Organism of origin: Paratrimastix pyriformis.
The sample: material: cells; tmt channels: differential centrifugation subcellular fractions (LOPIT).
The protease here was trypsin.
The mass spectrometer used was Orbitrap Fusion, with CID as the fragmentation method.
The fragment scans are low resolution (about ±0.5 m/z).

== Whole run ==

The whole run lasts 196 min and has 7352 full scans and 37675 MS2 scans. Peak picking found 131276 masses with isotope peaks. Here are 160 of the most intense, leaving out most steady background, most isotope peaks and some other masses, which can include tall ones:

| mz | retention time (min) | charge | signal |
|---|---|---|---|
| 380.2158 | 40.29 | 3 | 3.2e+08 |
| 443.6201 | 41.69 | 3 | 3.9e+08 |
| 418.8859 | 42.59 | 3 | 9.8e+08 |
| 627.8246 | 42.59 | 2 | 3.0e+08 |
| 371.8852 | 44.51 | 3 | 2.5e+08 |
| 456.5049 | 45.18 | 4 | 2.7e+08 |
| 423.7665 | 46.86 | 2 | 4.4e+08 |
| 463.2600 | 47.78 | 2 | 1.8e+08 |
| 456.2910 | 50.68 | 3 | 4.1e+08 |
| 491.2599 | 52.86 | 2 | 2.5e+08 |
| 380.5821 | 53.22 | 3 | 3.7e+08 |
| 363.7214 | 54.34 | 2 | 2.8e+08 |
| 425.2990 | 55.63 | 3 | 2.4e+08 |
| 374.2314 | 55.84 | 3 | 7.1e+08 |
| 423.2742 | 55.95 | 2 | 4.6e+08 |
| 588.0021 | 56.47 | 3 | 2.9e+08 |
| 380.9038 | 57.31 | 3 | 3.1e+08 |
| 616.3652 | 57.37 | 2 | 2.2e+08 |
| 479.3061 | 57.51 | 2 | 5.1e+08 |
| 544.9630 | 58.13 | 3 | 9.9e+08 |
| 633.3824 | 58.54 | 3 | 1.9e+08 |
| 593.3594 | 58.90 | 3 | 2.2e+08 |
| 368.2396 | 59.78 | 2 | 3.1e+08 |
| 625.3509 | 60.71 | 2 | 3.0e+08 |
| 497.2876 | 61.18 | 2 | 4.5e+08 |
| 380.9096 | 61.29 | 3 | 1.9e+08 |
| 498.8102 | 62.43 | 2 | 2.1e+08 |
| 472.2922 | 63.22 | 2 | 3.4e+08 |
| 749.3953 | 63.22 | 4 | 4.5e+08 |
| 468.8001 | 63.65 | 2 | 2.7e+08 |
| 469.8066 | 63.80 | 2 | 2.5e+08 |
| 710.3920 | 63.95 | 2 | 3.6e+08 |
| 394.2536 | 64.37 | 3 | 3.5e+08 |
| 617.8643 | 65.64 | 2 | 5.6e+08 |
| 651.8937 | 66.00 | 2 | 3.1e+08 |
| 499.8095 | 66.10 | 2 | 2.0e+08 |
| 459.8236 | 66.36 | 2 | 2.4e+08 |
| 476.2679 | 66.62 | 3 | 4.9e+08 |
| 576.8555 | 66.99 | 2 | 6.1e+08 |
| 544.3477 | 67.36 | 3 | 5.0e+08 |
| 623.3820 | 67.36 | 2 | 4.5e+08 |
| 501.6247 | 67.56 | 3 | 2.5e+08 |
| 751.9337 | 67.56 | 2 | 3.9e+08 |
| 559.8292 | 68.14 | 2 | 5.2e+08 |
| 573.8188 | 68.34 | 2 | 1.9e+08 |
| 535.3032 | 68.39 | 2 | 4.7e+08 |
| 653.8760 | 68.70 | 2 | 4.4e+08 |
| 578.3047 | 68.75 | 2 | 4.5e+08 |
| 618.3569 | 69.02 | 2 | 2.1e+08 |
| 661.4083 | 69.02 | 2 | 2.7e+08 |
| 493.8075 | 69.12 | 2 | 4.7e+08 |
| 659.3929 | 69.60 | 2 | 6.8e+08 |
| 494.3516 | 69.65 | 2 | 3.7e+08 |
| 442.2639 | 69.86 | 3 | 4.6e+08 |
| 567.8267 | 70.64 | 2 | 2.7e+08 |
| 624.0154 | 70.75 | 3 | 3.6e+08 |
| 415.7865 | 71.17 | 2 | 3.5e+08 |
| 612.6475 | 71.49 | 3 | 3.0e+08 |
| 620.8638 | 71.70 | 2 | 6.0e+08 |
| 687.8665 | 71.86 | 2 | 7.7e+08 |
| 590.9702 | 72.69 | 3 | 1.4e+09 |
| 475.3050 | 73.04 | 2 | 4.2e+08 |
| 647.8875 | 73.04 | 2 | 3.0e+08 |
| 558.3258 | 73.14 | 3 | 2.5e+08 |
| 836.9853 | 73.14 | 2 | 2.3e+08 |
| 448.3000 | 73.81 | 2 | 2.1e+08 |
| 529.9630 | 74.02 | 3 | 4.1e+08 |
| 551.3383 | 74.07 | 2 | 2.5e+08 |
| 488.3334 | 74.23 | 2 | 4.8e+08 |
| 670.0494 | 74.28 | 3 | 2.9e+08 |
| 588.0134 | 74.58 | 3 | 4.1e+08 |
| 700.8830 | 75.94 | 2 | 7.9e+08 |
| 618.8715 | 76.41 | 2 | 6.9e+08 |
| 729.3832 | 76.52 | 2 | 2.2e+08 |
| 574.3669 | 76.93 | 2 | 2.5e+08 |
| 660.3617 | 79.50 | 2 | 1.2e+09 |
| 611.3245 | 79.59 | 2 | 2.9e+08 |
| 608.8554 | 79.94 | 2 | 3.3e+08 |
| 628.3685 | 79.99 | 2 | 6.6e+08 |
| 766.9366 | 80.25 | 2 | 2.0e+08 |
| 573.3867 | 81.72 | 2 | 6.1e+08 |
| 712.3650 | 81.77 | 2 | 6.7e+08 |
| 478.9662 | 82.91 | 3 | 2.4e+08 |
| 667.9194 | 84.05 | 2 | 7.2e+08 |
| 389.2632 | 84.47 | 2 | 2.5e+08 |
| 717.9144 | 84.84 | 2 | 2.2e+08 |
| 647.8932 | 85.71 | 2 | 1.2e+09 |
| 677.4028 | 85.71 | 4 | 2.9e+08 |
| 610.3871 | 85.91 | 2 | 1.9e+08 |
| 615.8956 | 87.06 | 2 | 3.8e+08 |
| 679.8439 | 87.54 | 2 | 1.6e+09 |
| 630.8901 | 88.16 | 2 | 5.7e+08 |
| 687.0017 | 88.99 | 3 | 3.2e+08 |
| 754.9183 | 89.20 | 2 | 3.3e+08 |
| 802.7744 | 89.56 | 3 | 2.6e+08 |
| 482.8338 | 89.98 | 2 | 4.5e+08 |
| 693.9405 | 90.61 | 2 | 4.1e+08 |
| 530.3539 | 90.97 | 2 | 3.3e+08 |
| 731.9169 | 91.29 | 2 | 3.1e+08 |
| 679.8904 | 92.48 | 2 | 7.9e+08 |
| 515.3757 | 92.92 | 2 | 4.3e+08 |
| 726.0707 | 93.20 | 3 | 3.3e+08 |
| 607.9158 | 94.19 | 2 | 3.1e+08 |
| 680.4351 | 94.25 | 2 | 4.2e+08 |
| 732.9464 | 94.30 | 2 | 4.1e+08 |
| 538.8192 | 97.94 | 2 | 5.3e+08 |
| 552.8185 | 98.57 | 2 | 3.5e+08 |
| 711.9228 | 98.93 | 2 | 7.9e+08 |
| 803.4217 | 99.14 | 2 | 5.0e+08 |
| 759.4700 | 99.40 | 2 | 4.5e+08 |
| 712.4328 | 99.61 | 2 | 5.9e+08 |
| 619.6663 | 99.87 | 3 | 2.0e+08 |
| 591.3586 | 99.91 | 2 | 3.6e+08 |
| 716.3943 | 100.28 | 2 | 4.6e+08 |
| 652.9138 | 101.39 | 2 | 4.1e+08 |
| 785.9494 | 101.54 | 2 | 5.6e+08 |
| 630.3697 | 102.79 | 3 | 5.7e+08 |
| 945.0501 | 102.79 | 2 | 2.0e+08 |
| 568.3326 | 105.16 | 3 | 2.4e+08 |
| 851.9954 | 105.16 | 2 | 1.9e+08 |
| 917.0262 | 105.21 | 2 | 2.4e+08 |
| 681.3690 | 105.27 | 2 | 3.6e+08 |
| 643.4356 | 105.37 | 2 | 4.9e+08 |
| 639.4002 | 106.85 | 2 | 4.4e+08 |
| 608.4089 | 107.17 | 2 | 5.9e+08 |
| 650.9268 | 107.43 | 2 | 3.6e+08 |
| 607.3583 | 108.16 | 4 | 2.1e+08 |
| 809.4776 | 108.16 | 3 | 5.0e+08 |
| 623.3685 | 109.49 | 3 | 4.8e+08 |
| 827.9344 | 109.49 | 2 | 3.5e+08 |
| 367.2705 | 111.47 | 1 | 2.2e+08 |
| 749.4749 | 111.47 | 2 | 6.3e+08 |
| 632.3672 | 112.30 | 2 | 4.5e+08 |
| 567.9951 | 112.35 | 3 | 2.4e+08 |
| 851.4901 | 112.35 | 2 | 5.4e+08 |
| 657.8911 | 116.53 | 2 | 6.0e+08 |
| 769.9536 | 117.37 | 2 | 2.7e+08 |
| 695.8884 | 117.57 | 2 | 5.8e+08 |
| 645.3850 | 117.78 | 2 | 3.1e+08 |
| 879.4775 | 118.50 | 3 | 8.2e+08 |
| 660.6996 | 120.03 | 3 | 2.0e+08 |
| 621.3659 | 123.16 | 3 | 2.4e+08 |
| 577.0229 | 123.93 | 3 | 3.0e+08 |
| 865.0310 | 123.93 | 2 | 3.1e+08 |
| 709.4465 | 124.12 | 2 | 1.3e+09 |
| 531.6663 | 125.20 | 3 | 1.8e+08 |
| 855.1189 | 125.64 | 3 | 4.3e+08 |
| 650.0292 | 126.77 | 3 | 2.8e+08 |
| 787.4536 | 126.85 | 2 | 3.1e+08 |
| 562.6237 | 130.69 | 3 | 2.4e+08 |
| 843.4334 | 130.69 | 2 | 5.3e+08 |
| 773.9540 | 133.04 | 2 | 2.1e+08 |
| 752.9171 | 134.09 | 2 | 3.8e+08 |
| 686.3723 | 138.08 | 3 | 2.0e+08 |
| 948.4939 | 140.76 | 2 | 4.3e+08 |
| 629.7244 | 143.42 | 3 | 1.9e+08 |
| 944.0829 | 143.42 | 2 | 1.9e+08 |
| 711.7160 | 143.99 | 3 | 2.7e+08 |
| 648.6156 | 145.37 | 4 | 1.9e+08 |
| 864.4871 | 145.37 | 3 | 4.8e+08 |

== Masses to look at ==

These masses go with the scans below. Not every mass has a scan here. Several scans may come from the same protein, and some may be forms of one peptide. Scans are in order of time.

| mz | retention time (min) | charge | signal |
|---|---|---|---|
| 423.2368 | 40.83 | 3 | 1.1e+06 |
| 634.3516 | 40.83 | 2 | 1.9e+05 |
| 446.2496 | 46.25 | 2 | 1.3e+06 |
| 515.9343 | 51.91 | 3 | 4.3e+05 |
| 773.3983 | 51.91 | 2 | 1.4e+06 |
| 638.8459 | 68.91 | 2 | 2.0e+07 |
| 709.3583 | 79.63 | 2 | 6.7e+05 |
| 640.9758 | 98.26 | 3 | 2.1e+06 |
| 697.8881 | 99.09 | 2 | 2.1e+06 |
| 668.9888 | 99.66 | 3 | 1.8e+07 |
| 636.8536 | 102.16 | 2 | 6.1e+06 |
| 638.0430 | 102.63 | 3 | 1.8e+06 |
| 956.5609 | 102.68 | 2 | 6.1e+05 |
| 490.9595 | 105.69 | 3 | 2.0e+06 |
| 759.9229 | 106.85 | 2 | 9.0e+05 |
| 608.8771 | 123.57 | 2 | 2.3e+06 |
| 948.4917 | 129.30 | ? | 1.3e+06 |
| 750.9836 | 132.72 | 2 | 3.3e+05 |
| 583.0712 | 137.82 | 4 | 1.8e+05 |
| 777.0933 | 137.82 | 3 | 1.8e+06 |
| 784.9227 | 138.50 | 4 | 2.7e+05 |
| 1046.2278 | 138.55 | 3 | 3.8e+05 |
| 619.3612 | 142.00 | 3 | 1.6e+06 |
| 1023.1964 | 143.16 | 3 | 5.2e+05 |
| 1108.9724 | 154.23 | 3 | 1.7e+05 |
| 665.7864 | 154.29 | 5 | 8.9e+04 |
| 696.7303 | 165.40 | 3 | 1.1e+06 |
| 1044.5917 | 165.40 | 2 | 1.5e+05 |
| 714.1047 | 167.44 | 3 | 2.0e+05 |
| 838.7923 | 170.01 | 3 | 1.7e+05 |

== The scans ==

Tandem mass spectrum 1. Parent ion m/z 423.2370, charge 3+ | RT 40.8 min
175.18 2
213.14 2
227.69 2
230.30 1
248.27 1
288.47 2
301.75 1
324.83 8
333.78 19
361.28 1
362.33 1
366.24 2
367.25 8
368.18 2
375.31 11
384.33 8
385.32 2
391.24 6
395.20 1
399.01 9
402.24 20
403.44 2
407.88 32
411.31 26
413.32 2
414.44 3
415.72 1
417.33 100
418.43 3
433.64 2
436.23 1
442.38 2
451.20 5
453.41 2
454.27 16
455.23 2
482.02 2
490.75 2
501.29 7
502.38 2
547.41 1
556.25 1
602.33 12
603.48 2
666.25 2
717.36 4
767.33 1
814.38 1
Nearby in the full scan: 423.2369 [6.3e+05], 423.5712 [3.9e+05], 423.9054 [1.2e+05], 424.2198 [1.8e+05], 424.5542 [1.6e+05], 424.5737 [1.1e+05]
Matched peaks: y3 +NLR 402.24, y4 +V 501.29, y5 +T 602.33, y6 +D 717.36, y7++ +P 407.88, y8++ +S 451.20, b1 +[TMT6plex]-H 367.25, b2 +S 454.27, b2++ 227.69, b4++ +PD 333.78, b5++ +T 384.33, b7++ +VN 490.75, b4-H2O++ 324.83, b5-H2O++ 375.31, y7-H2O++ or y7-NH3++ 399.01, prec-H2O+++ 417.33, b1 13C 368.18, y3 13C 403.44, b2 13C 455.23, y4 13C 502.38, y5 13C 603.48
Hits:
- [TMT6plex]-HSPDTVNLR, probability 0.99
Protein: Ankyrin (PAPYR_6699, A0ABQ8UEU3)

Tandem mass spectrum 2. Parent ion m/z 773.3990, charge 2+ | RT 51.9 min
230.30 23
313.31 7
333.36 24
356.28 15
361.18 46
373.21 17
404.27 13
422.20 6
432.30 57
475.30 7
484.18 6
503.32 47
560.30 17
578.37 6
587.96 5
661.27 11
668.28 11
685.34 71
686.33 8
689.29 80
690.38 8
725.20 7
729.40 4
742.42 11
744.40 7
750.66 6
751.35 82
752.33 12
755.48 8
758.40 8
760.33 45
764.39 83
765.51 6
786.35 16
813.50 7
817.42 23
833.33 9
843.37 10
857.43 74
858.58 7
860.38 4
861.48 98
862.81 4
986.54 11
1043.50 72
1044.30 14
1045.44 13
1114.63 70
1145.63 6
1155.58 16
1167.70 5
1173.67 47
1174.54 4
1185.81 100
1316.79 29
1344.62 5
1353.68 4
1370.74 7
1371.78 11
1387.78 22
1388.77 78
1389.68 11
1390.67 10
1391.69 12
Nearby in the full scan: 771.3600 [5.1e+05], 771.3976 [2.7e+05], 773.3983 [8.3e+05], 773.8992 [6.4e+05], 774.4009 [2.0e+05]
Matched peaks: y3 +PTR 373.21, y6 +PSQ 685.34, y7 +T 786.35, y8 +A 857.43, y9 +E 986.54, y10 +G 1043.50, y11 +A 1114.63, y12 +A 1185.81, b1 +[TMT6plex]-M 361.18, b2 +A 432.30, b3 +A 503.32, b4 +G 560.30, b5 +E 689.29, b6 +A 760.33, b7 +T 861.48, b10 +PSQ 1173.67, b12 +PT 1371.78, y3-NH3 356.28, y4-NH3 484.18, y6-NH3 668.28, y12-H2O 1167.70, b6-H2O 742.42, b7-H2O 843.37, b10-H2O 1155.58, b12-H2O 1353.68, a2 404.27, a3 475.30, a5 661.27, a10 1145.63, prec-H2O++ 764.39, y6 13C 686.33, b5 13C 690.38, y8 13C 858.58, b10 13C 1174.54
Hits:
- [TMT6plex]-MAAGEATPSQPTR, probability 0.99
Protein: Calponin-homology (CH) domain-containing protein (PAPYR_3192, A0ABQ8UUY8)

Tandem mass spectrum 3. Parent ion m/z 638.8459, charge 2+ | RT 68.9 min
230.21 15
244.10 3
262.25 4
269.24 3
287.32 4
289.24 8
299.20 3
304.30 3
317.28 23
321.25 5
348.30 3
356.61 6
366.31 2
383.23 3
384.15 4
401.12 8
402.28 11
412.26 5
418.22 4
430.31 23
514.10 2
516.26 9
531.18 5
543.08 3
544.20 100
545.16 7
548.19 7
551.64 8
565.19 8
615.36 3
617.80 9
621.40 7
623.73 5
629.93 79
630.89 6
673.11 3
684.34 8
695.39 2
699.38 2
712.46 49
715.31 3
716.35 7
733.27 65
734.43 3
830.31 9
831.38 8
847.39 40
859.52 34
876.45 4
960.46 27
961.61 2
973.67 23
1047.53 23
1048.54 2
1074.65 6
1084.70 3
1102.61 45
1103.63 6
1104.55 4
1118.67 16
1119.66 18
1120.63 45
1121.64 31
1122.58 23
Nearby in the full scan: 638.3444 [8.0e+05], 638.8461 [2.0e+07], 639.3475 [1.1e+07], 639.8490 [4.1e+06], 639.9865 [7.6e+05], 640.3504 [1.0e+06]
Matched peaks: y2 +ER 304.30, y3 +N 418.22, y6 +PAF 733.27, y7 +N 847.39, y8 +L 960.46, b1 +[TMT6plex]-S 317.28, b2 +L 430.31, b3 +N 544.20, b5 +PA 712.46, b6 +F 859.52, b7 +N 973.67, b8 +E 1102.61, y3-NH3 401.12, y4-NH3 548.19, y6-H2O 715.31, y6-NH3 716.35, y7-NH3 830.31, b2-H2O 412.26, b5-NH3 695.39, b8-H2O 1084.70, a1 289.24, a2 402.28, a3 516.26, a8 1074.65, prec-H2O++ 629.93, b3 13C 545.16, y6 13C 734.43, y8 13C 961.61, b8 13C 1103.63
Hits:
- [TMT6plex]-SLNPAFNER, probability 0.99
Protein: C2 domain-containing protein (PAPYR_3272, A0ABQ8UP78)

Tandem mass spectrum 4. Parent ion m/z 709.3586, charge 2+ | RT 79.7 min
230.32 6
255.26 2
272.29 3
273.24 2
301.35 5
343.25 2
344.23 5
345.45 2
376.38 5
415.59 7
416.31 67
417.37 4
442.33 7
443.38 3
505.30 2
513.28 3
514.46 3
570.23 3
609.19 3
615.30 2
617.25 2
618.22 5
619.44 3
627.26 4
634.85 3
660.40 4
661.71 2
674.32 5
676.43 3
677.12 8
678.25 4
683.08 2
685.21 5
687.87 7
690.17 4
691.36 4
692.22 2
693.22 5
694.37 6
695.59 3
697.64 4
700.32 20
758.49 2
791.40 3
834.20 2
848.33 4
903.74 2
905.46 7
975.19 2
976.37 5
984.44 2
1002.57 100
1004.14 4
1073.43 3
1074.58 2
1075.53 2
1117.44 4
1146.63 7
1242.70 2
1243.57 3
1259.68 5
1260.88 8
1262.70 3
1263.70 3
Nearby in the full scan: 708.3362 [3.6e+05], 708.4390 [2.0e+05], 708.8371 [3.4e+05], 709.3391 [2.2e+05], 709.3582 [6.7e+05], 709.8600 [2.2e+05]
Matched peaks: y2 +PR 272.29, y10 1002.57, b1 +[TMT6plex]-A 301.35, b4 +DPF 660.40, b5 +M 791.40, b10 1146.63, b11 +P 1243.57, y4 or b2 416.31, prec-H2O++ 700.32
Hits:
- [TMT6plex]-ADPFMGGPGSPR, probability 0.99
Protein: Calponin-homology (CH) domain-containing protein (PAPYR_3192, A0ABQ8UUY8)

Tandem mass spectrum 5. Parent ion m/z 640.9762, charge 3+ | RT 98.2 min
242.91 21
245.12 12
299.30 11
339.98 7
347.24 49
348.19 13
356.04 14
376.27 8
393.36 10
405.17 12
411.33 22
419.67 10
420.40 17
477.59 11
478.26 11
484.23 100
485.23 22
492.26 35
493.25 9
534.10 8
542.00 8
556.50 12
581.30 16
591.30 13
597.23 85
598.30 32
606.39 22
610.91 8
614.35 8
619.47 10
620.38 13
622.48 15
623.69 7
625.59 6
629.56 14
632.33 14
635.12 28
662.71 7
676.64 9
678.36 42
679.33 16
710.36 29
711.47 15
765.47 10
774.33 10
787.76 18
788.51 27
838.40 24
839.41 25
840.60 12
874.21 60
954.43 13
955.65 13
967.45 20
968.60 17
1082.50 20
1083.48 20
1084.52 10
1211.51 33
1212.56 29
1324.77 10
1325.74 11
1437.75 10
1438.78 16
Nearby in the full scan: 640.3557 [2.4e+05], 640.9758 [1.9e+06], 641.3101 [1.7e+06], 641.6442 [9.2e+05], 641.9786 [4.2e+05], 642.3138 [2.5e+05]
Matched peaks: y3 +GDR 347.24, y4 +H 484.23, y5 +L 597.23, y5++ 299.30, y6 +I 710.36, y7 +E 839.41, y7++ 420.40, y8 +D 954.43, y9 +E 1083.48, y10++ +C[Carbamidomethyl] 622.48, b1 +[TMT6plex]-Y 393.36, b2 +V 492.26, b3 +W 678.36, b3++ 339.98, b4 +C[Carbamidomethyl] 838.40, b5 +E 967.45, b6 +D 1082.50, b7 +E 1211.51, b7++ 606.39, b8++ +I 662.71, b9 +L 1437.75, b10++ +H 787.76, b12++ +GD 874.21, y7-H2O++ 411.33, y8++ or y11+++ 477.59, prec-H2O+++ 635.12, y4 13C 485.23, b2 13C 493.25, y5 13C 598.30, b3 13C 679.33, y6 13C 711.47, y7 13C 840.60, y9 13C 1084.52, b7 13C 1212.56
Hits:
- [TMT6plex]-YVWC[Carbamidomethyl]EDEILHGDR, probability 0.99
Protein: Calponin-homology (CH) domain-containing protein (PAPYR_3192, A0ABQ8UUY8)

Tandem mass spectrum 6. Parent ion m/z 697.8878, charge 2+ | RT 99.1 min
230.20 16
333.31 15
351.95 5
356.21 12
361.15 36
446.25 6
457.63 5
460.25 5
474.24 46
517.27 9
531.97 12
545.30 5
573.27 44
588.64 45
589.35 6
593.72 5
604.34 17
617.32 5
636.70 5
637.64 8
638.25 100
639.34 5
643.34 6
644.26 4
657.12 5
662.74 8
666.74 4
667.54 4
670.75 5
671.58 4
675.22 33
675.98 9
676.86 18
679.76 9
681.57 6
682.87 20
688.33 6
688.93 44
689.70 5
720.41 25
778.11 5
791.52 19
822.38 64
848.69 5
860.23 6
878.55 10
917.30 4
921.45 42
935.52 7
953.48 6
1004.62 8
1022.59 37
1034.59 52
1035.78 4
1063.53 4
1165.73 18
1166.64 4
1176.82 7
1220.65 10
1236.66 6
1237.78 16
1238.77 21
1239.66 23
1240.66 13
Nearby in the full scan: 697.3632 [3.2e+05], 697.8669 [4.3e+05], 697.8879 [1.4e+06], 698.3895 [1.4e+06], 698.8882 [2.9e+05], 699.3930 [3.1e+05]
Matched peaks: y4 460.25, y5 +G 517.27, y6 +S 604.34, y7 +A 675.22, y8 +F 822.38, y9 +V 921.45, y10 +L 1034.59, b1 +[TMT6plex]-M 361.15, b2 +L 474.24, b3 +V 573.27, b4 +F 720.41, b5 +A 791.52, b6 +S 878.55, b7 +G 935.52, b8 +S 1022.59, b10 +PT 1220.65, y3-NH3 356.21, b8-H2O 1004.62, a1 333.31, a2 446.25, a3 545.30, prec-H2O++ 688.93, y10 13C 1035.78
Hits:
- [TMT6plex]-MLVFASGSPTR, probability 0.99
Protein: Uncharacterized protein (PAPYR_5637, A0ABQ8UMV8)

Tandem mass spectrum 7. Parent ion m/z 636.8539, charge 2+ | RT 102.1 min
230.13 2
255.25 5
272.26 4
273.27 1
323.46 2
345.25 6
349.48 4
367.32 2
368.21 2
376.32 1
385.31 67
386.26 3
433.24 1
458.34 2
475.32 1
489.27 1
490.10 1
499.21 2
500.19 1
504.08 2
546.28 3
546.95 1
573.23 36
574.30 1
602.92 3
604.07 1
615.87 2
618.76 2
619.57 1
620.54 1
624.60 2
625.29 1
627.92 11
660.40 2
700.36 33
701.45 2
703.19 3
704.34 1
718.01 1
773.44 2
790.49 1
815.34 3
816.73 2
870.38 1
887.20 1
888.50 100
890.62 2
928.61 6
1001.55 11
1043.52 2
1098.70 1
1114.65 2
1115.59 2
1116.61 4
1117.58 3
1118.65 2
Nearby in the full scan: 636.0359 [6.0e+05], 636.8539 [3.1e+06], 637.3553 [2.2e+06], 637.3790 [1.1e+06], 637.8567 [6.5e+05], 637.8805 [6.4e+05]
Matched peaks: y2 +PR 272.26, y3 +L 385.31, y6 +SLD 700.36, y7 +D 815.34, y8 +L 928.61, b1 +[TMT6plex]-D 345.25, b2 +L 458.34, b3 +D 573.23, b4 +S 660.40, b5 +L 773.44, b6 +D 888.50, b7 +L 1001.55, y2-NH3 255.25, prec-H2O++ 627.92, y3 13C 386.26, b3 13C 574.30, y6 13C 701.45
Hits:
- [TMT6plex]-DLDSLDLPR, probability 0.99
Protein: NEDD8-conjugating enzyme UBC12 (PAPYR_7499, A0ABQ8UCW9)

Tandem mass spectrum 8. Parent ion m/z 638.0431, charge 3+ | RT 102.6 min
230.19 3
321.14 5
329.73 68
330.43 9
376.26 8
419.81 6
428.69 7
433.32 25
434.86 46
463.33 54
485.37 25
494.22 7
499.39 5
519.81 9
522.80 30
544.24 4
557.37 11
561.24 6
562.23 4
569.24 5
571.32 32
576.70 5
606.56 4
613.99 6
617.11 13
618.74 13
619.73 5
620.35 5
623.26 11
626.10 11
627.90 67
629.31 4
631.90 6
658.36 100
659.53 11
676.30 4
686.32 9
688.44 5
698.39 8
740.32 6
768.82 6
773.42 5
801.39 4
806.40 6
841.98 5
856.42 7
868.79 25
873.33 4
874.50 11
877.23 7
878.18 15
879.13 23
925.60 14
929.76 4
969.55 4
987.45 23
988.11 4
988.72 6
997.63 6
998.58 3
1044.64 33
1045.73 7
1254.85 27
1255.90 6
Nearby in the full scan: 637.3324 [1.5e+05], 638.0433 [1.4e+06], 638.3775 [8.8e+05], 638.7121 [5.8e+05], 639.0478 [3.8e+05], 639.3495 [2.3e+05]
Matched peaks: y1 +K[TMT6plex] 376.26, y2 +G 433.32, y4 +PQ 658.36, y4++ 329.73, y6 +PL 868.79, y6++ 434.86, y7 +G 925.60, y7++ 463.33, y8++ +L 519.81, y10++ +ST 613.99, b3 +[TMT6plex]-EVV 557.37, b4 +E 686.32, b5 +S 773.42, b6 +T 874.50, b7 +L 987.45, b8 +G 1044.64, b8++ 522.80, b9++ +P 571.32, b10 +L 1254.85, b10++ 627.90, b6-H2O 856.42, b7-H2O 969.55, b7-H2O++ 485.37, b10-H2O++ 618.74, y4 13C 659.53, b8 13C 1045.73, b10 13C 1255.90
Hits:
- [TMT6plex]-EVVESTLGPLPQGK[TMT6plex], probability 0.99
Protein: Dynein light chain Tctex-type 1 (PAPYR_2528, A0ABQ8UPI8)

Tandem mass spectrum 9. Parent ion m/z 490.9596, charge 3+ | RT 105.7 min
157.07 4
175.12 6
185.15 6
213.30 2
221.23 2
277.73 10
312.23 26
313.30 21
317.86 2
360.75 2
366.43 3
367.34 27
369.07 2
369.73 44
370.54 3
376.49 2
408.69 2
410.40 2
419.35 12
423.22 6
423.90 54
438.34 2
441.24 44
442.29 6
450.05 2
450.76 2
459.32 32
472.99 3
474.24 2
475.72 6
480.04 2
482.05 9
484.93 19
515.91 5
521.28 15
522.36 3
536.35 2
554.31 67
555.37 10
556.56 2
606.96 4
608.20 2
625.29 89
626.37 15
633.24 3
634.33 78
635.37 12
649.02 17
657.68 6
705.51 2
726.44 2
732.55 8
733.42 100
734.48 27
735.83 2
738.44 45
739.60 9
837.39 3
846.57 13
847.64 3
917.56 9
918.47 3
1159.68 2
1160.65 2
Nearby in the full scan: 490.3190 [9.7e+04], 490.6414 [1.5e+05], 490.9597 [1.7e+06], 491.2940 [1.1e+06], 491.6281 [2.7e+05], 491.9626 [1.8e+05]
Matched peaks: y1 +R 175.12, y2 +H 312.23, y3 +E 441.24, y4 +L 554.31, y4++ 277.73, y5 +A 625.29, y6 +L 738.44, y6++ 369.73, y7 +V 837.39, y7++ 419.35, y8++ +L 475.72, b3 +[TMT6plex]-YGA 521.28, b4 +L 634.33, b5 +V 733.42, b5++ 367.34, b6 +L 846.57, b6++ 423.90, b7 +A 917.56, b7++ 459.32, b8++ +L 515.91, b9 +E 1159.68, b10++ +H 649.02, y3-H2O 423.22, y6-H2O++ 360.75, prec-H2O+++ 484.93, y3 13C 442.29, b3 13C 522.36, y4 13C 555.37, y5 13C 626.37, b4 13C 635.37, b5 13C 734.48, y6 13C 739.60, b6 13C 847.64, b7 13C 918.47
Hits:
- [TMT6plex]-YGALVLALEHR, probability 0.99
Protein: Thymus-specific serine protease (PAPYR_4796, A0ABQ8UP29)

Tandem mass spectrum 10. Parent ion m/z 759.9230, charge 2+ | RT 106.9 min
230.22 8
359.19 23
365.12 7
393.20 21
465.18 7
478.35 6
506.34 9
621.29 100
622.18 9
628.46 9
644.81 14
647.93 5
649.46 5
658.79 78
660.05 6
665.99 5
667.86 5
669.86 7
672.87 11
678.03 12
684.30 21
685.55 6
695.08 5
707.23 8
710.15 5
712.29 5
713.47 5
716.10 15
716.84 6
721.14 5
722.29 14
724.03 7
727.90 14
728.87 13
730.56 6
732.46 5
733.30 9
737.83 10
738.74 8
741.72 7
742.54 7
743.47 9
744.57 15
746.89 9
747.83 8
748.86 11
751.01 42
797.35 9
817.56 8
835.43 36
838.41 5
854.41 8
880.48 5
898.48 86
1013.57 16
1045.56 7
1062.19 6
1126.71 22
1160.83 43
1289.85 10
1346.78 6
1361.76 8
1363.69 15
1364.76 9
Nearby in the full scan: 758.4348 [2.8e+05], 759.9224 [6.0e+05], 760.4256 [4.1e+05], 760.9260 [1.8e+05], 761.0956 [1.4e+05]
Matched peaks: y3 +RPS 359.19, y6 +PLD 684.30, y7 +L 797.35, y8 +T 898.48, y9 +D 1013.57, y10 +I 1126.71, b1 +[TMT6plex]-Y 393.20, b2 +I 506.34, b3 +D 621.29, b4 +T 722.29, b5 +L 835.43, b7 +PL 1045.56, b9++ +DR 658.79, y8-H2O 880.48, a1 365.12, a2 478.35, prec-H2O++ 751.01, b3 13C 622.18
Hits:
- [TMT6plex]-YIDTLPLDRPS, probability 0.99
Protein: Uncharacterized protein (PAPYR_5637, A0ABQ8UMV8)

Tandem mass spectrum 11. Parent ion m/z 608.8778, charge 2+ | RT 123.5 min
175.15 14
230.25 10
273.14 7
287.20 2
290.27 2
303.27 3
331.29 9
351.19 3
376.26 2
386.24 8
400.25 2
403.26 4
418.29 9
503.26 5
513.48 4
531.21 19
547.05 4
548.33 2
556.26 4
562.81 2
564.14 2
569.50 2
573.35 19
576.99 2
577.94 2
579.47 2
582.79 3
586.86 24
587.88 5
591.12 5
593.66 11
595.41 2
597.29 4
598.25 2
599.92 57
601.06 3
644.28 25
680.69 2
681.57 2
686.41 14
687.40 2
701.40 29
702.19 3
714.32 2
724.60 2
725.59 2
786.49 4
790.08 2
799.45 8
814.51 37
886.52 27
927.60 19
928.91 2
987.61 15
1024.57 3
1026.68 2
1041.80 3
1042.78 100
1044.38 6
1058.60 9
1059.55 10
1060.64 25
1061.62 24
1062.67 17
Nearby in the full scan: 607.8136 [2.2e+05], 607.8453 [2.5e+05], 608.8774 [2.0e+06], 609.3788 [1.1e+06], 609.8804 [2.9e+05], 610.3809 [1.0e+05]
Matched peaks: y1 +R 175.15, y2 +D 290.27, y3 +L 403.26, y5 +GL 573.35, y5++ 287.20, y6 +L 686.41, y7 +L 799.45, y8 +S 886.52, b1 +[TMT6plex]-T 331.29, b2 +S 418.29, b3 +L 531.21, b4 +L 644.28, b5 +G 701.40, b6 +L 814.51, b7 +L 927.60, b8 +D 1042.78, y2-NH3 273.14, y3-NH3 386.24, y5-NH3 556.26, b8-H2O 1024.57, a1 303.27, a3 503.26, a6 786.49, prec-H2O++ 599.92, y6 13C 687.40
Hits:
- [TMT6plex]-TSLLGLLDR, probability 0.99
Protein: Uncharacterized protein (PAPYR_5637, A0ABQ8UMV8)

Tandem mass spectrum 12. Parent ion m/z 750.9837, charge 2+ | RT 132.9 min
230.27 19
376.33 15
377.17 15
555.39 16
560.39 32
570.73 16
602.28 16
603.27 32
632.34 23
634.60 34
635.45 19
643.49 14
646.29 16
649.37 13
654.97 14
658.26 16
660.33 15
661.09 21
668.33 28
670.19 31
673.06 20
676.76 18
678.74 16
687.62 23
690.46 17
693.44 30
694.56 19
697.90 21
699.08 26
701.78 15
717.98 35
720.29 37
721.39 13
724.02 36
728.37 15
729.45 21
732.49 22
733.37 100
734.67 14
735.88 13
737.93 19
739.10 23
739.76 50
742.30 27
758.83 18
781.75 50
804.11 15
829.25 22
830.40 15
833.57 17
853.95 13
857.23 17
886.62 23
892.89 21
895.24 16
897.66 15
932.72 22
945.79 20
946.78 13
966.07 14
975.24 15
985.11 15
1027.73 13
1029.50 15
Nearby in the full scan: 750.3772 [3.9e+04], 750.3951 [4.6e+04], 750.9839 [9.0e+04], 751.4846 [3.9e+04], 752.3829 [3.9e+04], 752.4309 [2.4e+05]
Matched peaks: y1 +K[TMT6plex] 376.33, y3 +SP 560.39, y4 +C[Carbamidomethyl] 720.29, y5 +L 833.57, b3 +[TMT6plex]-VLL 555.39, b4 +L 668.33, b5 +L 781.75, y4 13C 721.39
Hits:
- [TMT6plex]-VLLLLC[Carbamidomethyl]SPK[TMT6plex], probability 0.90
Protein: CHAT domain-containing protein (PAPYR_10729, A0ABQ8U5C8)

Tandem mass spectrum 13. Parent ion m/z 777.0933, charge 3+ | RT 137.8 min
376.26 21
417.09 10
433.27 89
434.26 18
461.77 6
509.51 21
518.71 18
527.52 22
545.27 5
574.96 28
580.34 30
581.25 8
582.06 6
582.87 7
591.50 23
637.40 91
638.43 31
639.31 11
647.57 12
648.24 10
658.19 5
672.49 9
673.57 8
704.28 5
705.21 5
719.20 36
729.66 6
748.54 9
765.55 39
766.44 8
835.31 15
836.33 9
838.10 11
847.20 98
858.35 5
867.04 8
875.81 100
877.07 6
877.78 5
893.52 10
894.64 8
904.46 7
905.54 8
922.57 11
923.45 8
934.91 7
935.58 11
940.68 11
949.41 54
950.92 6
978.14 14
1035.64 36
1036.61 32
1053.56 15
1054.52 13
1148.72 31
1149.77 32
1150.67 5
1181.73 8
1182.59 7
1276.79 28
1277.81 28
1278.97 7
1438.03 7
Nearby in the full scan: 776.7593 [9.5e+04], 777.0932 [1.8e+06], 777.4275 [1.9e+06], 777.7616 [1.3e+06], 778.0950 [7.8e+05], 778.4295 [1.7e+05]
Matched peaks: y1 +K[TMT6plex] 376.26, y2 +G 433.27, y3 +F 580.34, y4 +G 637.40, y5 +Q 765.55, y6 +Q 893.52, y7 +C[Carbamidomethyl] 1053.56, y7++ 527.52, y8 +Q 1181.73, y8++ 591.50, y9++ +L 648.24, y10++ +L 704.28, b4 672.49, b6 +YS 922.57, b6++ 461.77, b7 +L 1035.64, b8 +L 1148.72, b8++ 574.96, b9 +Q 1276.79, b10++ +C[Carbamidomethyl] 719.20, b12++ +QQ 847.20, b13++ +G 875.81, b14++ +F 949.41, b6-H2O 904.46, b6-NH3 905.54, b12-H2O++ 838.10, y2 13C 434.26, y3 13C 581.25, y4 13C 638.43, y5 13C 766.44, b6 13C 923.45, y8 13C 1182.59, b9 13C 1277.81
Hits:
- [TMT6plex]-LTLDYSLLQC[Carbamidomethyl]QQGFGK[TMT6plex], probability 0.99
Protein: Thymus-specific serine protease (PAPYR_4796, A0ABQ8UP29)

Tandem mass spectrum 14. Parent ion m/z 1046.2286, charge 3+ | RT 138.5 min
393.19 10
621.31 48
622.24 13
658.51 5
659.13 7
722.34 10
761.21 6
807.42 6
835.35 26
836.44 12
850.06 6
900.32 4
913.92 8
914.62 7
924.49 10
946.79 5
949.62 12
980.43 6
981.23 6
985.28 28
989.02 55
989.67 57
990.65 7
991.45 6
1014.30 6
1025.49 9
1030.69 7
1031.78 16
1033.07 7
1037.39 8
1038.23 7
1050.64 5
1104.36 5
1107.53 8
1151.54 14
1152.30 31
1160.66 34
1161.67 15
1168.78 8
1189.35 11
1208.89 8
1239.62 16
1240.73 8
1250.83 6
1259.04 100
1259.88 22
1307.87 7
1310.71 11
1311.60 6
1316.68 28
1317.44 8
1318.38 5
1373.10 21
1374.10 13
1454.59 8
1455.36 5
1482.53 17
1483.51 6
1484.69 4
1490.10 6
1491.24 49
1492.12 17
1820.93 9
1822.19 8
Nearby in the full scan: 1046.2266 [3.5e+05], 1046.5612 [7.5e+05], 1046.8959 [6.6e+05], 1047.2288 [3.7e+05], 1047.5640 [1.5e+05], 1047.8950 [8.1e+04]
Against scan 10, the neutral mass is about 1617.83 Da heavier. The peaks in common include that scan's b1, b3, b4 and b5.
Matched peaks: y8 924.49, y11 +AML 1239.62, y12 +A 1310.71, y17 1820.93, y18++ +R 989.02, y23++ 1259.04, y25++ +ID 1373.10, b1 +[TMT6plex]-Y 393.19, b3 +ID 621.31, b4 +T 722.34, b5 +L 835.35, b8 +PLD 1160.66, b9 +R 1316.68, b13++ 850.06, b14++ +Q 913.92, b15++ +A 949.62, b16++ +A 985.28, b17++ +M 1050.64, a5 807.42, y21++ or y10-NH3 1151.54, b3 13C 622.24, b5 13C 836.44, b8 13C 1161.67, y11 13C 1240.73, y12 13C 1311.60
Hits:
- [TMT6plex]-YIDTLPLDRPSVVQAAMLYTTAQGQR, probability 0.99
Protein: Uncharacterized protein (PAPYR_5637, A0ABQ8UMV8)

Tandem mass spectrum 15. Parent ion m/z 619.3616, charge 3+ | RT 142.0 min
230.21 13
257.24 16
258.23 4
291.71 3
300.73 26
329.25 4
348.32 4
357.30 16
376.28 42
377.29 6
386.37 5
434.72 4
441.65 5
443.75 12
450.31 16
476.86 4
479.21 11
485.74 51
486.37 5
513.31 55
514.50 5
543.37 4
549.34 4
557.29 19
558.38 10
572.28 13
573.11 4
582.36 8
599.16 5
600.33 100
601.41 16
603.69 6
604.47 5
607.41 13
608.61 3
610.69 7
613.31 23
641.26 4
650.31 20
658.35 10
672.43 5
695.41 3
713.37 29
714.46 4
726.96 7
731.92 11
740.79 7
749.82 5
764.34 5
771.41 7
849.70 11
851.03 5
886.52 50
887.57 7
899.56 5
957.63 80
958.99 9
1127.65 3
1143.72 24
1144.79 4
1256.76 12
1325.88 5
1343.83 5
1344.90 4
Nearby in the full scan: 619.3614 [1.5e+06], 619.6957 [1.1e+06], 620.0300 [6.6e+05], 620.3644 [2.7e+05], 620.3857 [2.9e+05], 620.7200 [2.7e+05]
Matched peaks: y1 +K[TMT6plex] 376.28, y2 +H 513.31, y2++ 257.24, y3 +S 600.33, y3++ 300.73, y4 +L 713.37, y4++ 357.30, y5 +W 899.56, y5++ 450.31, y6++ +A 485.74, y7++ +D 543.37, y9++ +TL 650.31, y11++ +LD 764.34, b1 +[TMT6plex]-V 329.25, b3 +LD 557.29, b4 +T 658.35, b5 +L 771.41, b6 +D 886.52, b6++ 443.75, b7 +A 957.63, b7++ 479.21, b8 +W 1143.72, b8++ 572.28, b9 +L 1256.76, b10 +S 1343.83, b10++ 672.43, y3-H2O 582.36, y4-H2O 695.41, y6-H2O++ 476.86, b6-H2O++ 434.72, b11-H2O++ 731.92, prec-H2O+++ 613.31, y1 13C 377.29, y2 13C 514.50, b3 13C 558.38, y3 13C 601.41, y4 13C 714.46, b6 13C 887.57, b8 13C 1144.79, b10 13C 1344.90
Hits:
- [TMT6plex]-VLDTLDAWLSHK[TMT6plex], probability 0.99
Protein: Thymus-specific serine protease (PAPYR_4796, A0ABQ8UP29)

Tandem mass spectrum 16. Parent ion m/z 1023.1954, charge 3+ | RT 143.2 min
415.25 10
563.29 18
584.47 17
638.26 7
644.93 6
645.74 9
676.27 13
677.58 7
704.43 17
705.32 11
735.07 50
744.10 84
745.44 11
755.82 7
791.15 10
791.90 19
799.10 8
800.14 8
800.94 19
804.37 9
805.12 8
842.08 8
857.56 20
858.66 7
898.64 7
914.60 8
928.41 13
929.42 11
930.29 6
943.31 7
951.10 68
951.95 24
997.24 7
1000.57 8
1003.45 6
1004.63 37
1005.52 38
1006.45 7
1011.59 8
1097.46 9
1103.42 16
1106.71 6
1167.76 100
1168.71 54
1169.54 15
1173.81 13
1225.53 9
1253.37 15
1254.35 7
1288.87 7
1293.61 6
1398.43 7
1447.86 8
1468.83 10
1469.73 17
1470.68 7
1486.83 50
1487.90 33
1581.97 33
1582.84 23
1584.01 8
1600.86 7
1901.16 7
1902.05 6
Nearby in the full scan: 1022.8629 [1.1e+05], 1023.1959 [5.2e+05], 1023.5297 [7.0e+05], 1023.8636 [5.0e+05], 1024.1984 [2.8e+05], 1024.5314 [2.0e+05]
Matched peaks: y5 563.29, y6 +L 676.27, y7 +Q 804.37, y11 1103.42, y13 +GQ 1288.87, y13++ 644.93, y15 +PT 1486.83, y15++ 744.10, y19 1901.16, y19++ 951.10, b7 857.56, b8 +F 1004.63, b9 +Y 1167.76, b9++ 584.47, b12 +PGF 1468.83, b13 +L 1581.97, b18++ 1011.59, b23++ 1253.37, y9-H2O 914.60, y15-NH3 1469.73, b12++ or y15-H2O++ 735.07, b20++ or y21-H2O++ 1097.46, b7 13C 858.66, b9 13C 1168.71, y15-NH3 13C 1470.68, y15 13C 1487.90, b13 13C 1582.84, y19 13C 1902.05
Hits:
- [TMT6plex]-ATGGEVLFYPGFLPTGQGNGAQLSSDVR, probability 0.90
Protein: Uncharacterized protein (PAPYR_5637, A0ABQ8UMV8)

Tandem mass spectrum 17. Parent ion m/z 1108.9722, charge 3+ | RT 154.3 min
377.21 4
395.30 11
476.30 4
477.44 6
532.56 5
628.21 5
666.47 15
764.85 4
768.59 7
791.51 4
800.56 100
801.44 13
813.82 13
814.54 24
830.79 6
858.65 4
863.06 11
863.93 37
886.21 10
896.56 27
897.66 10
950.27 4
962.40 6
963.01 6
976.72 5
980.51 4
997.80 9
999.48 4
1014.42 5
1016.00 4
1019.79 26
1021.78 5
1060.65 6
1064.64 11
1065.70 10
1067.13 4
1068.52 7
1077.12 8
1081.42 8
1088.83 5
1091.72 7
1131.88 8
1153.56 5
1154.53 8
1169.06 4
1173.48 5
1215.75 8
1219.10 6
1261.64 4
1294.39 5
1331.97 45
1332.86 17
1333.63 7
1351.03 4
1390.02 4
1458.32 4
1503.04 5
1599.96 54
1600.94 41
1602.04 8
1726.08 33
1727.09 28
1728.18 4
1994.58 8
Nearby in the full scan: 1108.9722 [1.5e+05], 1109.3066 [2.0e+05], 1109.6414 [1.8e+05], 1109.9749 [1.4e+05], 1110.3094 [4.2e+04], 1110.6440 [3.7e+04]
Matched peaks: y2 +TK[TMT6plex] 477.44, y14 1599.96, y14++ 800.56, y18++ 997.80, b6 768.59, b8 +GA 896.56, b10 +PA 1064.64, b13++ +PAV 666.47, b16++ +PVV 813.82, b17 +V 1726.08, b17++ 863.93, b21++ 1060.65, b27++ 1331.97, b24-H2O++ 1173.48, b8 13C 897.66, y14 13C 1600.94, b17 13C 1727.09
Hits:
- [TMT6plex]-SIAPAVGAPAPAVPVVVPPLSVSGPAMADTK[TMT6plex], probability 0.90
Protein: Uncharacterized protein (PAPYR_11288, A0ABQ8U444)

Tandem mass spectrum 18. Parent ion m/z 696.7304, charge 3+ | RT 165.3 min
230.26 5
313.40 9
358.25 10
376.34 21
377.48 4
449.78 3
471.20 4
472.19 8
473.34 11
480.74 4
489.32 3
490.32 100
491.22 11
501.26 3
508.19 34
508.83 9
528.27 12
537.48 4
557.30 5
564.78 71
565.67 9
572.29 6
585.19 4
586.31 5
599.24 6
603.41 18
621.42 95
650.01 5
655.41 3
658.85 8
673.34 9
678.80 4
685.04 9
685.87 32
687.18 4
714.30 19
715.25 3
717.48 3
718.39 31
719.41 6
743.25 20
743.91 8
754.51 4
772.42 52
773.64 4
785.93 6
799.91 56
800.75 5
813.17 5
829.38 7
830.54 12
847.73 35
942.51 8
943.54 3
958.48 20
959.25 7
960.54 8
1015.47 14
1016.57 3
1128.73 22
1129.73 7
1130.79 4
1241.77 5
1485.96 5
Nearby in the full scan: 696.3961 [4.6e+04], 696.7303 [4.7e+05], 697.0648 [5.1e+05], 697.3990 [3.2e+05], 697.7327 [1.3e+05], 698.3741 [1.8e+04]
Matched peaks: y1 +K[TMT6plex] 376.34, y2 +N 490.32, y3 +I 603.41, y4 +D 718.39, y6 +LE 960.54, y6++ 480.74, y7++ +L 537.48, y9++ +WG 658.85, b3 +[TMT6plex]-GDV 501.26, b4 +A 572.29, b5 +T 673.34, b6 +V 772.42, b7 +W 958.48, b8 +G 1015.47, b8++ 508.19, b9 +L 1128.73, b9++ 564.78, b10 +L 1241.77, b10++ 621.42, b11++ +E 685.87, b12++ +D 743.25, b13++ +I 799.91, y1-H2O 358.25, y3-NH3 586.31, y5-H2O 829.38, y6-H2O 942.51, y7-H2O++ 528.27, y9-H2O++ 650.01, b5-H2O 655.41, b6-H2O 754.51, a3 or y2-NH3 473.34, y1 13C 377.48, y2 13C 491.22, y4 13C 719.41, b8 13C 1016.57, b9 13C 1129.73
Hits:
- [TMT6plex]-GDVATVWGLLEDINK[TMT6plex], probability 0.99
Protein: Calponin-homology (CH) domain-containing protein (PAPYR_3192, A0ABQ8UUY8)

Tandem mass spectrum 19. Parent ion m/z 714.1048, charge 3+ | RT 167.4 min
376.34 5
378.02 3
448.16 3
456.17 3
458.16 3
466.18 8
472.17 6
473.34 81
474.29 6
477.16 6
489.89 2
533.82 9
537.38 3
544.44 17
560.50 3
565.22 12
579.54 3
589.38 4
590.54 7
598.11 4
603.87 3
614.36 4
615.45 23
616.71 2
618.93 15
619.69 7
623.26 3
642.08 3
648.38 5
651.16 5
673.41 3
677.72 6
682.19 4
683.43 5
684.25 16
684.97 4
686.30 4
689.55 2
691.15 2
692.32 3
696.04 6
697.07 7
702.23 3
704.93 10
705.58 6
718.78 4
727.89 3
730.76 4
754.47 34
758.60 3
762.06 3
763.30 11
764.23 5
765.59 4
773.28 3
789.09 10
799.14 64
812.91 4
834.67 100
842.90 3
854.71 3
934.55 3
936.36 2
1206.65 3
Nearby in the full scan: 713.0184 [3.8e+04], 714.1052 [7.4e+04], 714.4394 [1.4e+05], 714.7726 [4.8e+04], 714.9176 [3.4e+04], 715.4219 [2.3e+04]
Matched peaks: y1 +K[TMT6plex] 376.34, y2 +P 473.34, y3 +A 544.44, y4 +A 615.45, b3 +[TMT6plex]-FVL 589.38, b6 +PPA 854.71, b8++ +VL 533.82, b10++ +LG 618.93, b11++ +M 684.25, b13++ +SA 763.30, b14++ +A 799.14, b15++ +A 834.67, b13-H2O++ 754.47, y2 13C 474.29
Hits:
- [TMT6plex]-FVLPPAVLLGMSAAAPK[TMT6plex], probability 0.99
Protein: Uncharacterized protein (PAPYR_6066, A0ABQ8UG57)

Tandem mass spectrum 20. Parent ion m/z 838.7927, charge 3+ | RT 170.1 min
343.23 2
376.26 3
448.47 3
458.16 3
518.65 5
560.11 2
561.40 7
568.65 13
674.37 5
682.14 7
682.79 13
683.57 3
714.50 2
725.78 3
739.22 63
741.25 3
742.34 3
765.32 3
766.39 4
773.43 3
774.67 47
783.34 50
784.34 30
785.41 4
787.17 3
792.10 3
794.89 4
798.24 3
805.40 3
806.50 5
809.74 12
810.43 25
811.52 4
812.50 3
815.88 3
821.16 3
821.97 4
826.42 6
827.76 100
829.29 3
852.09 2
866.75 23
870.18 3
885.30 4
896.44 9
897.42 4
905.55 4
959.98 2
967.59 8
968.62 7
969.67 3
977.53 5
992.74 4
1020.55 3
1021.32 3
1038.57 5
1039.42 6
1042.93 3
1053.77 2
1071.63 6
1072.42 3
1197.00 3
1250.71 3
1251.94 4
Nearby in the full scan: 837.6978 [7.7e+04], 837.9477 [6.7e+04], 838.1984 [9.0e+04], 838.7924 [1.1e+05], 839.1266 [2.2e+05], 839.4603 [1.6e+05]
Matched peaks: y7 783.34, y8 +I 896.44, y9 +A 967.59, y10 +A 1038.57, y15++ 805.40, b5 806.50, b6 +V 905.55, b8++ +MV 568.65, b9 +D 1250.71, b10++ +L 682.79, b11++ +I 739.22, b12++ +A 774.67, b13++ +A 810.43, b14++ +I 866.75, y7 13C 784.34, y8 13C 897.42
Hits:
- [TMT6plex]-FVNTDVMVDLIAAIPAQNTPR, probability 0.90
Protein: CHAT domain-containing protein (PAPYR_10729, A0ABQ8U5C8)

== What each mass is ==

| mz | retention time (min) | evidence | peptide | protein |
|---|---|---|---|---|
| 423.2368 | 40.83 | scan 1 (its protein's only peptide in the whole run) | [TMT6plex]-HSPDTVNLR | Ankyrin (A0ABQ8UEU3) (rests on one peptide) |
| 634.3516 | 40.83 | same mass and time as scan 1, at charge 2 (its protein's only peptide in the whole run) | [TMT6plex]-HSPDTVNLR | Ankyrin (A0ABQ8UEU3) (rests on one peptide) |
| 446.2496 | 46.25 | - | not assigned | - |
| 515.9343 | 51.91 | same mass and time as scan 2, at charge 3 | [TMT6plex]-MAAGEATPSQPTR | Calponin-homology (CH) domain-containing protein (A0ABQ8UUY8) |
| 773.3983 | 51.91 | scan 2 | [TMT6plex]-MAAGEATPSQPTR | Calponin-homology (CH) domain-containing protein (A0ABQ8UUY8) |
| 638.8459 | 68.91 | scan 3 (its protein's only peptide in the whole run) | [TMT6plex]-SLNPAFNER | C2 domain-containing protein (A0ABQ8UP78) (rests on one peptide) |
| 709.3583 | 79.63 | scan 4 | [TMT6plex]-ADPFMGGPGSPR | Calponin-homology (CH) domain-containing protein (A0ABQ8UUY8) |
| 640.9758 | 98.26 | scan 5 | [TMT6plex]-YVWC[Carbamidomethyl]EDEILHGDR | Calponin-homology (CH) domain-containing protein (A0ABQ8UUY8) |
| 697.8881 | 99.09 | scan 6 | [TMT6plex]-MLVFASGSPTR | Uncharacterized protein (A0ABQ8UMV8) |
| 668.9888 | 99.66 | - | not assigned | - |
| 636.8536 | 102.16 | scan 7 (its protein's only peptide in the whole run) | [TMT6plex]-DLDSLDLPR | NEDD8-conjugating enzyme UBC12 (A0ABQ8UCW9) (rests on one peptide) |
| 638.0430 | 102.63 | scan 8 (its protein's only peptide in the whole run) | [TMT6plex]-EVVESTLGPLPQGK[TMT6plex] | Dynein light chain Tctex-type 1 (A0ABQ8UPI8) (rests on one peptide) |
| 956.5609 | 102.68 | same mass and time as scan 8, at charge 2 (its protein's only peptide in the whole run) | [TMT6plex]-EVVESTLGPLPQGK[TMT6plex] | Dynein light chain Tctex-type 1 (A0ABQ8UPI8) (rests on one peptide) |
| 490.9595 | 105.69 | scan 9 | [TMT6plex]-YGALVLALEHR | Thymus-specific serine protease (A0ABQ8UP29) |
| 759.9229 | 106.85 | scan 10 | [TMT6plex]-YIDTLPLDRPS | Uncharacterized protein (A0ABQ8UMV8) |
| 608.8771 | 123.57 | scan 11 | [TMT6plex]-TSLLGLLDR | Uncharacterized protein (A0ABQ8UMV8) |
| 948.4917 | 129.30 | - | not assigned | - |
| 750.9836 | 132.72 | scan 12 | [TMT6plex]-VLLLLC[Carbamidomethyl]SPK[TMT6plex] | CHAT domain-containing protein (A0ABQ8U5C8) |
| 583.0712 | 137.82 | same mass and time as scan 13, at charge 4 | [TMT6plex]-LTLDYSLLQC[Carbamidomethyl]QQGFGK[TMT6plex] | Thymus-specific serine protease (A0ABQ8UP29) |
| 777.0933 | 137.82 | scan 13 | [TMT6plex]-LTLDYSLLQC[Carbamidomethyl]QQGFGK[TMT6plex] | Thymus-specific serine protease (A0ABQ8UP29) |
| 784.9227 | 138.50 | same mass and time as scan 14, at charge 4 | [TMT6plex]-YIDTLPLDRPSVVQAAMLYTTAQGQR | Uncharacterized protein (A0ABQ8UMV8) |
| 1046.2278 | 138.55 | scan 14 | [TMT6plex]-YIDTLPLDRPSVVQAAMLYTTAQGQR | Uncharacterized protein (A0ABQ8UMV8) |
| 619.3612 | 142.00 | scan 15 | [TMT6plex]-VLDTLDAWLSHK[TMT6plex] | Thymus-specific serine protease (A0ABQ8UP29) |
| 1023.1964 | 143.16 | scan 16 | [TMT6plex]-ATGGEVLFYPGFLPTGQGNGAQLSSDVR | Uncharacterized protein (A0ABQ8UMV8) |
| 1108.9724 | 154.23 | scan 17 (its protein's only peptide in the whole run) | [TMT6plex]-SIAPAVGAPAPAVPVVVPPLSVSGPAMADTK[TMT6plex] | Uncharacterized protein (A0ABQ8U444) (rests on one peptide) |
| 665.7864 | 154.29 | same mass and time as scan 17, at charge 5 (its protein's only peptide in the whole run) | [TMT6plex]-SIAPAVGAPAPAVPVVVPPLSVSGPAMADTK[TMT6plex] | Uncharacterized protein (A0ABQ8U444) (rests on one peptide) |
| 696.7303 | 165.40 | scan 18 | [TMT6plex]-GDVATVWGLLEDINK[TMT6plex] | Calponin-homology (CH) domain-containing protein (A0ABQ8UUY8) |
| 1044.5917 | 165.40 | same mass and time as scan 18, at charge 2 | [TMT6plex]-GDVATVWGLLEDINK[TMT6plex] | Calponin-homology (CH) domain-containing protein (A0ABQ8UUY8) |
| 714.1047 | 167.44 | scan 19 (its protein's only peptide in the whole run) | [TMT6plex]-FVLPPAVLLGMSAAAPK[TMT6plex] | Uncharacterized protein (A0ABQ8UG57) (rests on one peptide) |
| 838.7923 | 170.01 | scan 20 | [TMT6plex]-FVNTDVMVDLIAAIPAQNTPR | CHAT domain-containing protein (A0ABQ8U5C8) |

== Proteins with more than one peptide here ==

- Scans 2, 4, 5 and 18: 4 peptides of Calponin-homology (CH) domain-containing protein (PAPYR_3192, A0ABQ8UUY8). These scans cover residues 104-116, 396-410, 803-815 and 939-950 of its 1392 residues.
- Scans 6, 10, 11, 14 and 16: 5 peptides of Uncharacterized protein (PAPYR_5637, A0ABQ8UMV8). These scans cover residues 760-768, 802-812, 916-943 and 997-1022 of its 1349 residues.
- Scans 9, 13 and 15: 3 peptides of Thymus-specific serine protease (PAPYR_4796, A0ABQ8UP29). These scans cover residues 106-116, 369-384 and 464-475 of its 475 residues.
- Scans 12 and 20: 2 peptides of CHAT domain-containing protein (PAPYR_10729, A0ABQ8U5C8). These scans cover residues 6-14 and 86-106 of its 302 residues.